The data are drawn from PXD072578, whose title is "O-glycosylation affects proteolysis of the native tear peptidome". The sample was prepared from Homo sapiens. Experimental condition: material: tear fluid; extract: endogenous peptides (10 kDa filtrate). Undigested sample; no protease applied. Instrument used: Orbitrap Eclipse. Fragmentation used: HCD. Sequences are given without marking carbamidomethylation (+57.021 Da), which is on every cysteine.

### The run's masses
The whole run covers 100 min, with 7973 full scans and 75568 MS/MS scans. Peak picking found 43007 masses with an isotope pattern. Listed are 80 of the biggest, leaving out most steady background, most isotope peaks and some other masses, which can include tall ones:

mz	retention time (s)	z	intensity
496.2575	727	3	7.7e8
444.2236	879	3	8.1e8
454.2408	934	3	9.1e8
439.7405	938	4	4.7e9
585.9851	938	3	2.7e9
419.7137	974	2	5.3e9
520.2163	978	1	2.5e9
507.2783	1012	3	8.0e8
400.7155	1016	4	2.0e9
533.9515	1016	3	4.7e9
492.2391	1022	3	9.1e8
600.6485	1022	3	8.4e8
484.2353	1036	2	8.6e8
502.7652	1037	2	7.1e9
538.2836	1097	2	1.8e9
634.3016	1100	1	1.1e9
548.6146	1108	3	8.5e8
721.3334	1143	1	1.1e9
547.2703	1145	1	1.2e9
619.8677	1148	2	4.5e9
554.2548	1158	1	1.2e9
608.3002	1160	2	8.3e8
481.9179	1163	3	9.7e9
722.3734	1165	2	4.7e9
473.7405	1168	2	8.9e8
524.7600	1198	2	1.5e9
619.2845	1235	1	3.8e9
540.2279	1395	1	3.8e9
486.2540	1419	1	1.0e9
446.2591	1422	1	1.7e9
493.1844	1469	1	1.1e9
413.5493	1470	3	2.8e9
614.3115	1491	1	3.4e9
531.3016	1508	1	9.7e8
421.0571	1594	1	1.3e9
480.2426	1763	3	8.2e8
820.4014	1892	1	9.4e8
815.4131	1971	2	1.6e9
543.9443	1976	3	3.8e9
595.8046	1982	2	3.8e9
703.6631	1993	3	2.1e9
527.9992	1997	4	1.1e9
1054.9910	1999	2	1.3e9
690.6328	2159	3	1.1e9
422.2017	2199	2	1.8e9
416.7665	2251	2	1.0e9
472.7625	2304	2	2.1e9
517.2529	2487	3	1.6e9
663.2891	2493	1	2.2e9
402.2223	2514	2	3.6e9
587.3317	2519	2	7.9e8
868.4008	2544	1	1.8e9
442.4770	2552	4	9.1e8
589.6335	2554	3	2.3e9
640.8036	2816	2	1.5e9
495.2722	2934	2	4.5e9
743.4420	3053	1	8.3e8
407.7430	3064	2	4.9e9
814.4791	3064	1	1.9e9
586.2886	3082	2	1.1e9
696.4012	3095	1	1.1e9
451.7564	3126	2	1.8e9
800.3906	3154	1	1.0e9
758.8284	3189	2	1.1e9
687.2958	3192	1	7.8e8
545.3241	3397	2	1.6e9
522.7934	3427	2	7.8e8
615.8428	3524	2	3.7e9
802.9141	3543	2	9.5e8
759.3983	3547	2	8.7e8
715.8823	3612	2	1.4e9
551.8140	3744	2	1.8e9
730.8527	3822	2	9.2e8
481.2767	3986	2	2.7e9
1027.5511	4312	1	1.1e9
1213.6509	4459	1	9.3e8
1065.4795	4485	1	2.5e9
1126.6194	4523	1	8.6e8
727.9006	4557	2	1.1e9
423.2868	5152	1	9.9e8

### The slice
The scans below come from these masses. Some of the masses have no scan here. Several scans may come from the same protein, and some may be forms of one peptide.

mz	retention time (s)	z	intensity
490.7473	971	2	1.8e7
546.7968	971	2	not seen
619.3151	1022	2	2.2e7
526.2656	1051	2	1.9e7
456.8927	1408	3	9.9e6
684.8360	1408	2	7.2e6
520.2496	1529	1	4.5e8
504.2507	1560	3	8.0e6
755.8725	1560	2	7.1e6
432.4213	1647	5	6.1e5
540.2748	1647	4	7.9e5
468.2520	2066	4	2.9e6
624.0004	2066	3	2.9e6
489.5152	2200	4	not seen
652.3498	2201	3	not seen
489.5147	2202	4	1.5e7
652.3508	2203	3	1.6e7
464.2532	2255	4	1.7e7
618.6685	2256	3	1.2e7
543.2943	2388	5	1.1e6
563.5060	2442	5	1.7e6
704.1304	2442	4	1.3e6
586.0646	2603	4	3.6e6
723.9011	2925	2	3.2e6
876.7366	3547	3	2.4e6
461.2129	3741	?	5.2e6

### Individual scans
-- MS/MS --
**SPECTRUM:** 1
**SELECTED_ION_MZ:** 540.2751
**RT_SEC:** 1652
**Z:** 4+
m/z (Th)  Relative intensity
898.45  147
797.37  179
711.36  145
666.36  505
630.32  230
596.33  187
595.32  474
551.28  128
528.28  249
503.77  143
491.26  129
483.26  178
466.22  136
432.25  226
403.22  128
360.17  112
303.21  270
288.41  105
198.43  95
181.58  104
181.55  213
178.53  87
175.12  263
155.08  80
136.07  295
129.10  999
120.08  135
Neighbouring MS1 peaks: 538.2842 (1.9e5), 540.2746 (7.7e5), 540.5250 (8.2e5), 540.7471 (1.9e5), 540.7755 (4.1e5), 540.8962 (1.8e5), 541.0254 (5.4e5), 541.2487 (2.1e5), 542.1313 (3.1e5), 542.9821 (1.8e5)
Matches:
1) AAKMEVKKCVDTMAYEKR, high, 90%
Matched peaks:
666.36	y5
595.32	y4
136.07	imm. Y
303.21	y2
175.12	y1
630.32	b6
432.25	y3
898.45	y7

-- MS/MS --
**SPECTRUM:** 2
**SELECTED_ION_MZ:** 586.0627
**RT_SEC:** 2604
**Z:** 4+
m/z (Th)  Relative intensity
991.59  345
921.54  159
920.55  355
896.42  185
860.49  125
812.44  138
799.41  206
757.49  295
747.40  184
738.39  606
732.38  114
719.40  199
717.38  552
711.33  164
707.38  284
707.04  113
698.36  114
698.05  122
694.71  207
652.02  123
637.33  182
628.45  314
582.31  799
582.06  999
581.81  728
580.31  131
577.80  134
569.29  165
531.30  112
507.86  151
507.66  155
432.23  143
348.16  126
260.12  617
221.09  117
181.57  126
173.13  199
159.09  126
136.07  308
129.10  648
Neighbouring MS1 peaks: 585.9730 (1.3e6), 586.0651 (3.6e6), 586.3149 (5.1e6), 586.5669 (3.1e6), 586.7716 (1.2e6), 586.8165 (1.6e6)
Matches:
1) KMEVKKCVDTMAYEKRVLI, high, 90%
Matched peaks:
582.06	precursor-NH3++++ iso1
582.31	precursor-NH3++++ iso2
581.81	precursor-NH3++++
738.39	y18+++
920.55	y7
991.59	y8
628.45	y5
136.07	imm. Y
757.49	y6
694.71	y17+++
799.41	y13++
719.40	y12++

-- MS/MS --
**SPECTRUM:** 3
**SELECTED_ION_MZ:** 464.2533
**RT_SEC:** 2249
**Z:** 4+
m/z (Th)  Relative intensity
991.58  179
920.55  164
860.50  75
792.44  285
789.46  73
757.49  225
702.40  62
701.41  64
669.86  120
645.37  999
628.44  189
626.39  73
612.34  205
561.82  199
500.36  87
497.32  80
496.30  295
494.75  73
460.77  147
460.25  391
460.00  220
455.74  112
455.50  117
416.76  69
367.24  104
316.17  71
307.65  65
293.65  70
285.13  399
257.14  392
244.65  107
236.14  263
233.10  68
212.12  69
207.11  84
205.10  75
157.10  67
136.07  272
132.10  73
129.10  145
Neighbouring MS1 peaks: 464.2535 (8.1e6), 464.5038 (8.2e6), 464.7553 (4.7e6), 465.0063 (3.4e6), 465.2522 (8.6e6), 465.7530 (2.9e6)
Relative to scan 2, this peptide measures about 487.24 Da lighter. Recurring here: that scan's y5, y6, y7 and y8.
Matches:
1) KKCVDTMAYEKRVLI, very high, 99%
Matched peaks:
460.25	precursor-NH3++++ iso1
496.30	y8++
136.07	imm. Y
757.49	y6
460.00	precursor-NH3++++
612.34	y10++
561.82	y9++
628.44	y5
991.58	y8
920.55	y7
460.77	y7++
129.10	b2++
669.86	y11++
500.36	y4
132.10	y1
316.17	b5++
307.65	b5-NH3++

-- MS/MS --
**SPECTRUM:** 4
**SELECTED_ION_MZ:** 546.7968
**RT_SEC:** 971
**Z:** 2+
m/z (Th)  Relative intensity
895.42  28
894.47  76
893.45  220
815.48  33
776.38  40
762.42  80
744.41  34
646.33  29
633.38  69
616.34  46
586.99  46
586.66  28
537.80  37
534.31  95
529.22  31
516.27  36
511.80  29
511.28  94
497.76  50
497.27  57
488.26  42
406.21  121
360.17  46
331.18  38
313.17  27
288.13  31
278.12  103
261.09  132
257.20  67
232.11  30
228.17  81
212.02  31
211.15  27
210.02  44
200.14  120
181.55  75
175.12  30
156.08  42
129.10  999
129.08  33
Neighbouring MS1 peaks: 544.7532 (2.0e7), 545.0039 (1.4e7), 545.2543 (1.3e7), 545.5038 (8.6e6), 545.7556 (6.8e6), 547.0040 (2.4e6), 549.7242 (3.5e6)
Matches:
1) AKMEVKKCV, very high, 99%
Matched peaks:
893.45	y7
406.21	y3
200.14	b2
278.12	y2
534.31	y4
511.28	y8++
762.42	y6
633.38	y5
616.34	y5-NH3
488.26	b8++
331.18	b3
537.80	precursor-H2O++
744.41	y6-H2O
815.48	b7
313.17	b3-H2O

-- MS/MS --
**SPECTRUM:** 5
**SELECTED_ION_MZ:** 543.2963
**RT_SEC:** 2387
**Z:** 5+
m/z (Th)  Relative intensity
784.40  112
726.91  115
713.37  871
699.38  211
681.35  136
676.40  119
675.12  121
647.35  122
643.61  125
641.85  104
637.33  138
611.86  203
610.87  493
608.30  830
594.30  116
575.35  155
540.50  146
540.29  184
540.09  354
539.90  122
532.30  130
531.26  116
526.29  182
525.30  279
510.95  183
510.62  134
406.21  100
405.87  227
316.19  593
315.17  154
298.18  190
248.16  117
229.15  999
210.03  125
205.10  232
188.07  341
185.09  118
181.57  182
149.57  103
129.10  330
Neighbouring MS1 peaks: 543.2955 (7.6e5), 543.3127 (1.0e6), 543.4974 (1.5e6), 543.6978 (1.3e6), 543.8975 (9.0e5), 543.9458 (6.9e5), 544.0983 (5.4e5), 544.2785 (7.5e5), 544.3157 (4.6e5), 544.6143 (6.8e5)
Matches:
1) AAKMEVKKCVDTMAYEKRVLITK, high, 90%
Matched peaks:
229.15	y4-NH3++
610.87	y10++
129.10	y1-H2O
575.35	y9++
681.35	b12++
539.90	precursor-NH3^5
676.40	y11++
248.16	y2
531.26	b5
726.91	y12++

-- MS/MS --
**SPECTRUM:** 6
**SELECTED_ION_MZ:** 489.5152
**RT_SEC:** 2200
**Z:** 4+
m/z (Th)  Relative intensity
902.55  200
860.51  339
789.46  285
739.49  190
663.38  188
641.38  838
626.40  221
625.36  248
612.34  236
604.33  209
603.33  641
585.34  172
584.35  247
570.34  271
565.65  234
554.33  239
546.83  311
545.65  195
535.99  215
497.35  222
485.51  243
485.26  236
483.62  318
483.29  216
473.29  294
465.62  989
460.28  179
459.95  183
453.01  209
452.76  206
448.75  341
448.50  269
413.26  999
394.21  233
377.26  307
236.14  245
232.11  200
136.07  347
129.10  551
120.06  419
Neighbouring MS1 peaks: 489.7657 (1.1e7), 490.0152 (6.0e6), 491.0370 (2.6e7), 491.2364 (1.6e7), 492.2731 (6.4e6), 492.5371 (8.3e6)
Against scan 3, the neutral mass is about 101.05 Da heavier. Shared peaks include scan 3's b2++. Shifted by that mass, divided by the ion's charge: scan 3's y8++ to 546.83 (y9++ here), y9++ to 612.34 (y10++ here).
Matches:
1) KKCVDTMAYEKRVLIT, high, 90%
Matched peaks:
603.33	y10-H2O++
129.10	b2++
120.06	y1
136.07	imm. Y
546.83	y9++
485.51	precursor-NH3++++ iso1
485.26	precursor-NH3++++
612.34	y10++
497.35	internal KRVL

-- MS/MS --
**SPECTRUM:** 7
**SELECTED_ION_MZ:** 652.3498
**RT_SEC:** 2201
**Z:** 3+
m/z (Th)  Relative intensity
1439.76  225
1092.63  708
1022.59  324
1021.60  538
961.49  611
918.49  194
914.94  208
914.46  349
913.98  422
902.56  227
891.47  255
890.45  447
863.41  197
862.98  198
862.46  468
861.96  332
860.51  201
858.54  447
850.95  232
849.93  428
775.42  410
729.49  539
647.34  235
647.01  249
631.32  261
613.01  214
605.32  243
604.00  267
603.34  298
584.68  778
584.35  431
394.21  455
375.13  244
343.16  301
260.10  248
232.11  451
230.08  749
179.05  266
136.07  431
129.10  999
Relative to scan 3, this peptide measures about 101.04 Da heavier. The peaks in common include that scan's b2++. Shifted by that mass: scan 3's y5 to 729.49 (y6 here), y6 to 858.54 (y7 here), y7 to 1021.60 (y8 here), y8 to 1092.63 (y9 here).
Matches:
1) KKCVDTMAYEKRVLIT, very high, 99%
Matched peaks:
129.10	b2++
1092.63	y9
729.49	y6
1021.60	y8
862.46	b14++ iso1
858.54	y7
136.07	imm. Y
849.93	y14++
913.98	y15++
861.96	b14++
603.34	y10-H2O++
631.32	b5
375.13	internal CVD
1439.76	y12
863.41	b7
918.49	b15++

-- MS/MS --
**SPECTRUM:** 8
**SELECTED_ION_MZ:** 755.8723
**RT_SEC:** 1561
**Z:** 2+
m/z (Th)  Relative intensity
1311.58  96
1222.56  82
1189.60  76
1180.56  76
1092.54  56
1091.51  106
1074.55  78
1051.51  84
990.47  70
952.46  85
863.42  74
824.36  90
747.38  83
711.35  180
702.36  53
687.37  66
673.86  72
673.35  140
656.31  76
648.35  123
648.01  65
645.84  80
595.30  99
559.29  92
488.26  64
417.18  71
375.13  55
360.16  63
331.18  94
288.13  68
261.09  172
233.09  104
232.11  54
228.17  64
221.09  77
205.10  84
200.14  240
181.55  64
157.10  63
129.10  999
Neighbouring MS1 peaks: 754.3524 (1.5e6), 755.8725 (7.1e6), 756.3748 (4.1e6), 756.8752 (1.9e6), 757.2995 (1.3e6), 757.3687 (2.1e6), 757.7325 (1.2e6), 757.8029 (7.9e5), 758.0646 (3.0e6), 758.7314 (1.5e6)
Compared with scan 4, this peptide measures about 418.15 Da heavier. Recurring here: scan 4's b2, b3 and b8++. Shifted by that mass: scan 4's y3 to 824.36 (y7 here), y4 to 952.46 (y8 here), y5 to 1051.51 (y9 here), y6 to 1180.56 (y10 here).
Matches:
1) AKMEVKKCVDTMA, very high, 99%
Matched peaks:
200.14	b2
711.35	b12++
595.30	b10++
331.18	b3
559.29	b5
824.36	y7
952.46	y8
1051.51	y9
747.38	precursor-NH3++
645.84	b11++
221.09	y2
656.31	y11++
1180.56	y10
1189.60	b10
687.37	b6
488.26	b8++
360.16	internal MEV
375.13	internal CVD
702.36	b12-H2O++

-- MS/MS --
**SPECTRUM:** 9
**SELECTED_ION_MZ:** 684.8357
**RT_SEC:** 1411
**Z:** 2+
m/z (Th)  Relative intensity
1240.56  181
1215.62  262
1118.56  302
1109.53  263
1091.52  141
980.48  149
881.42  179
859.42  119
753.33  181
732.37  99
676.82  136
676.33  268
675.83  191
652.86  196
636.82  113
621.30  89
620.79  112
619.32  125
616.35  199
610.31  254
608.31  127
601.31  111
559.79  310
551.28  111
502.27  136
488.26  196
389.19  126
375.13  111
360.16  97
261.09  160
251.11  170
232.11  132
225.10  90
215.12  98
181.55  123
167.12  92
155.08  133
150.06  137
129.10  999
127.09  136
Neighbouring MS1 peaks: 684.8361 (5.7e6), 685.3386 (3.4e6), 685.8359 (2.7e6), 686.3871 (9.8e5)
Matches:
1) KMEVKKCVDTM, very high, 99%
Matched peaks:
559.79	b9++
1118.56	b9
676.33	precursor-NH3++
1109.53	y9
610.31	b10++
616.35	b5
488.26	b4
675.83	precursor-H2O++
1240.56	y10
753.33	y6
881.42	y7
251.11	y2
261.09	internal ME
980.48	y8
1091.52	y9-H2O
150.06	y1
502.27	b8++
389.19	b3
620.79	y10++
375.13	internal CVD
551.28	b9-NH3++
601.31	b10-H2O++
360.16	internal MEV

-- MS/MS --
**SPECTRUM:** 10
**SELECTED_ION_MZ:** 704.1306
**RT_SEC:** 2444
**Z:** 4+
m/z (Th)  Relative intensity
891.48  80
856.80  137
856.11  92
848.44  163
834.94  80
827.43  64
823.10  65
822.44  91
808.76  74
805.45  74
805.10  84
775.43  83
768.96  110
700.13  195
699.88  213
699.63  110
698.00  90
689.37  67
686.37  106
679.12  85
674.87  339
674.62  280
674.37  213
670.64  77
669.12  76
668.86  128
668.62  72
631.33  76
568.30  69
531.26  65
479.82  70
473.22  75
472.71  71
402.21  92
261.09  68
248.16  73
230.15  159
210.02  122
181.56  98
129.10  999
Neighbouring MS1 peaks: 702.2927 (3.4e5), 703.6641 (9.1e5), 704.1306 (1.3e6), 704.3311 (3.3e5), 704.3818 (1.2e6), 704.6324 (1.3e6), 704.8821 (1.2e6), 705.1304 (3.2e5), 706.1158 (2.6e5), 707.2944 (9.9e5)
Matches:
1) AAKMEVKKCVDTMAYEKRVLITKT, high, 90%
Matched peaks:
699.88	precursor-NH3++++
700.13	precursor-NH3++++ iso1
848.44	y21+++
230.15	y2-H2O
699.63	precursor-H2O++++
686.37	y23++++
402.21	b4
856.11	b22+++
822.44	b21+++
834.94	y14++
248.16	y2
479.82	y8++
531.26	b5

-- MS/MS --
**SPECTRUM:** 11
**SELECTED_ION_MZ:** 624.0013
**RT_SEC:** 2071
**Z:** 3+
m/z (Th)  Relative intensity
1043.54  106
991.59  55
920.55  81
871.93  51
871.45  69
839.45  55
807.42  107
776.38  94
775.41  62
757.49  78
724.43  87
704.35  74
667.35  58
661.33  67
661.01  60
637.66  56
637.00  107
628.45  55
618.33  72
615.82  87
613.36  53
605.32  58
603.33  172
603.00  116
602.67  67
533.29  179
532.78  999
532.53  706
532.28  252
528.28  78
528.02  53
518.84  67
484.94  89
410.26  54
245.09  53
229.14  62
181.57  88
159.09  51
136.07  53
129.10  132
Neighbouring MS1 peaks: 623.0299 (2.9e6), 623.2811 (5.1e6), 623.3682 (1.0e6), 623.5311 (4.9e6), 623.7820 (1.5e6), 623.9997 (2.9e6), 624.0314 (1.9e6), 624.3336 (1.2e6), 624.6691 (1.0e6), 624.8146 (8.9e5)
Against scan 3, this peptide measures about 16.00 Da heavier. The peaks in common include scan 3's b2++, y5, y6, y7 and y8.
Matches:
1) KKCVDTM[Oxidation]AYEKRVLI, high, 90%
Matched peaks:
129.10	b2++
920.55	y7
757.49	y6
618.33	precursor-NH3+++
871.45	y14++
628.45	y5
839.45	y14-CH4SO++
991.59	y8
136.07	imm. Y

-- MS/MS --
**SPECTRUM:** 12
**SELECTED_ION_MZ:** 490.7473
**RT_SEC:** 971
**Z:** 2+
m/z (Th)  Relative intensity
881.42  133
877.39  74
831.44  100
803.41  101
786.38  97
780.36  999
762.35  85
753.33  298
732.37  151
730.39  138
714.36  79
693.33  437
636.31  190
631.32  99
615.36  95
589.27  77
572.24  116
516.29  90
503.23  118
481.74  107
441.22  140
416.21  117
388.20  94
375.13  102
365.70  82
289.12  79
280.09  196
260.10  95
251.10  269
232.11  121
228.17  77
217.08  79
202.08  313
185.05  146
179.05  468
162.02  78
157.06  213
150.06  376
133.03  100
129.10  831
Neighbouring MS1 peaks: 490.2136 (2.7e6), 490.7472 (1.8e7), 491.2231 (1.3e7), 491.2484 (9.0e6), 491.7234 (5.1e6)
Relative to scan 9, the neutral mass is about 388.18 Da lighter. The peaks in common include that scan's y1, y2, y6 and y7. Moved by the same mass, divided by the ion's charge: scan 9's b5 to 228.17 (b2 here), b9 to 730.39 (b6 here), b9++ to 365.70 (b6++ here).
Matches:
1) VKKCVDTM, high, 90%
Matched peaks:
150.06	y1
753.33	y6
251.10	y2
441.22	y7++
730.39	b6
881.42	y7
503.23	internal KCVD
481.74	precursor-H2O++
375.13	internal CVD
831.44	b7
615.36	b5
516.29	b4
365.70	b6++
228.17	b2

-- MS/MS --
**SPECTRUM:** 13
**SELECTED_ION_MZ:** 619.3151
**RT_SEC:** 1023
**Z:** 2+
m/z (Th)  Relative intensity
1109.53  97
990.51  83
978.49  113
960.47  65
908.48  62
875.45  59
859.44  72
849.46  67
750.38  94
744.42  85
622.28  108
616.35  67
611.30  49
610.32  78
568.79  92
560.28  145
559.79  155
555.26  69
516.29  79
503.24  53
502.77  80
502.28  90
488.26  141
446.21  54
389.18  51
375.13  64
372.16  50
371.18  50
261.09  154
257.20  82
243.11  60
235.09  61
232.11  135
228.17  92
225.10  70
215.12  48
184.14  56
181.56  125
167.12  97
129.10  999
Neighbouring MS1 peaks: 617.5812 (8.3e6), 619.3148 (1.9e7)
Compared with scan 9, the neutral mass is about 131.04 Da lighter. Recurring here: scan 9's b3, b5, b8++ and b9++. Shifted by that mass, divided by the ion's charge: that scan's y6 to 622.28 (y5 here), y7 to 750.38 (y6 here), y9 to 978.49 (y8 here), y10 to 1109.53 (y9 here), y10++ to 555.26 (y9++ here).
Matches:
1) KMEVKKCVDT, very high, 99%
Matched peaks:
559.79	b9++
978.49	y8
622.28	y5
1109.53	y9
750.38	y6
502.28	b8++
516.29	internal VKKC
610.32	precursor-H2O++
555.26	y9++
849.46	y7
616.35	b5
960.47	y8-H2O
235.09	y2
243.11	b2-NH3
389.18	b3
371.18	b3-H2O
372.16	b3-NH3

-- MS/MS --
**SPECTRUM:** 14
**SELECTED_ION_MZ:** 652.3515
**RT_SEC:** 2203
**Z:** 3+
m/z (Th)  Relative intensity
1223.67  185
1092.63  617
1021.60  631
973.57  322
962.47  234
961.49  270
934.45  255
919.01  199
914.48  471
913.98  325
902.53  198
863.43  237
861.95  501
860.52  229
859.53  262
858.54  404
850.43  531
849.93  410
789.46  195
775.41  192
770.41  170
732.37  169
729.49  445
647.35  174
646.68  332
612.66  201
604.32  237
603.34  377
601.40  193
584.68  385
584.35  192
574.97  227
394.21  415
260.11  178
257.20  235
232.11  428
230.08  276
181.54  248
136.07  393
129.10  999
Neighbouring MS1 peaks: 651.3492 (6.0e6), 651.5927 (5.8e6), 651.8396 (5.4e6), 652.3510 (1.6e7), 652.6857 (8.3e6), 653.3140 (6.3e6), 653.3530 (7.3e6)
The same precursor as scan 7 and at about the same time. Recurring here: that scan's b2++, b14++, y6, y7, y8, y9, y14++ and y15++.
Matches:
1) KKCVDTMAYEKRVLIT, very high, 99%
Matched peaks:
129.10	b2++
1021.60	y8
1092.63	y9
861.95	b14++
914.48	y15++ iso1
729.49	y6
232.11	internal CV-CO
849.93	y14++
858.54	y7
136.07	imm. Y
603.34	y10-H2O++
646.68	precursor-NH3+++
913.98	y15++
934.45	b8
257.20	b2
601.40	y5
1223.67	y10
260.11	internal CV
732.37	b6

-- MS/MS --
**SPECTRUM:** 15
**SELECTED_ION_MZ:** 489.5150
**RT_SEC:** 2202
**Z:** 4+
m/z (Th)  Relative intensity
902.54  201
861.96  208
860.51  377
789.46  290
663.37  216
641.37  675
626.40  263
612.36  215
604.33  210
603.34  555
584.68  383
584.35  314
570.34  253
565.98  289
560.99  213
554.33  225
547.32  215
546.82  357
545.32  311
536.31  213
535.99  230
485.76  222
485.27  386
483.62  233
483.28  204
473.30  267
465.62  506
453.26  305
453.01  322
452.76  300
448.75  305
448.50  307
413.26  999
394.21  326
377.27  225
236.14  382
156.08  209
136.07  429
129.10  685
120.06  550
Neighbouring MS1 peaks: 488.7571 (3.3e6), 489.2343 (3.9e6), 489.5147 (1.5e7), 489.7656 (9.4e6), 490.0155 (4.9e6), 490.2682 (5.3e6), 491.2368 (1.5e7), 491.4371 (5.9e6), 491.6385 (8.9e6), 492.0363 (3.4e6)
Same precursor as scan 6 and at about the same time. Recurring here: that scan's b2++, y1 and y9++.
Matches:
1) KKCVDTMAYEKRVLIT, high, 90%
Matched peaks:
129.10	b2++
603.34	y10-H2O++
120.06	y1
136.07	imm. Y
485.27	precursor-NH3++++
546.82	y9++
861.96	b14++

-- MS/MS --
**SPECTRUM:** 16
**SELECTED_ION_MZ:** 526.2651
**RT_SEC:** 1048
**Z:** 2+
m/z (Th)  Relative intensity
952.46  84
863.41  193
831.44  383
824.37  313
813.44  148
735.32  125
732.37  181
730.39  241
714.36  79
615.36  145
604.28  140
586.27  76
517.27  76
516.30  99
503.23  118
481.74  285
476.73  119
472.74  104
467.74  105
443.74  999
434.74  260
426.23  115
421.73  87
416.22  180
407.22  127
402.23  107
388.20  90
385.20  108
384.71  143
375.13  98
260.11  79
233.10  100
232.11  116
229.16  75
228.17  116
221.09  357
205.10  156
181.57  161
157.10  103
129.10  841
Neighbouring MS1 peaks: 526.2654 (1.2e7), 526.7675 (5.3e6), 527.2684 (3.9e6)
Compared with scan 12, the neutral mass is about 71.04 Da heavier. Shared peaks include that scan's b2, b4, b5, b6 and b7. Moved by the same mass, divided by the ion's charge: scan 12's y1 to 221.09 (y2 here), y6 to 824.37 (y7 here), y7 to 952.46 (y8 here), y7++ to 476.73 (y8++ here).
Matches:
1) VKKCVDTMA, very high, 99%
Matched peaks:
831.44	b7
221.09	y2
824.37	y7
481.74	b8++
730.39	b6
416.22	b7++
813.44	b7-H2O
615.36	b5
407.22	b7-H2O++
476.73	y8++
228.17	b2
472.74	b8-H2O++
516.30	b4
375.13	internal CVD
388.20	internal KCV
952.46	y8
517.27	precursor-H2O++

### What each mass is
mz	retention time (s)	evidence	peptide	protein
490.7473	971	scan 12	VKKCVDTM	SCGB1D1
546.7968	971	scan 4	AKMEVKKCV	SCGB1D1
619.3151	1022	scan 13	KMEVKKCVDT	SCGB1D1
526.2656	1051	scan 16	VKKCVDTMA	SCGB1D1
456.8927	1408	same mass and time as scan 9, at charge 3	KMEVKKCVDTM	SCGB1D1
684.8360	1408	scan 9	KMEVKKCVDTM	SCGB1D1
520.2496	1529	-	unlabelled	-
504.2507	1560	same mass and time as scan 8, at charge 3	AKMEVKKCVDTMA	SCGB1D1
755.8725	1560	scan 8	AKMEVKKCVDTMA	SCGB1D1
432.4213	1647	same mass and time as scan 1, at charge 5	AAKMEVKKCVDTMAYEKR	SCGB1D1
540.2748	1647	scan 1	AAKMEVKKCVDTMAYEKR	SCGB1D1
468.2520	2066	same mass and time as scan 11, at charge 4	KKCVDTM[Oxidation]AYEKRVLI	SCGB1D1
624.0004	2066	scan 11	KKCVDTM[Oxidation]AYEKRVLI	SCGB1D1
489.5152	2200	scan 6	KKCVDTMAYEKRVLIT	SCGB1D1
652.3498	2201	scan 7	KKCVDTMAYEKRVLIT	SCGB1D1
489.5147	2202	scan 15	KKCVDTMAYEKRVLIT	SCGB1D1
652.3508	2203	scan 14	KKCVDTMAYEKRVLIT	SCGB1D1
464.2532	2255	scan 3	KKCVDTMAYEKRVLI	SCGB1D1
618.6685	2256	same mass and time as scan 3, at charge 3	KKCVDTMAYEKRVLI	SCGB1D1
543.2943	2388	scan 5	AAKMEVKKCVDTMAYEKRVLITK	SCGB1D1
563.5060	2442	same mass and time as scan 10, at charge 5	AAKMEVKKCVDTMAYEKRVLITKT	SCGB1D1
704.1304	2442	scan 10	AAKMEVKKCVDTMAYEKRVLITKT	SCGB1D1
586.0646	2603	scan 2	KMEVKKCVDTMAYEKRVLI	SCGB1D1
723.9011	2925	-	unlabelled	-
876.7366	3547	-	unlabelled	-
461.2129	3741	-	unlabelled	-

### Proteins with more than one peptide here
- Scans 1, 2, 3, 4, 5, 6, 7, 8, 9, 10, 11, 12, 13, 14, 15 and 16: 12 peptides of Secretoglobin family 1D member 1 (SCGB1D1, O95968). These scans cover residues 57-80 of its 90 residues.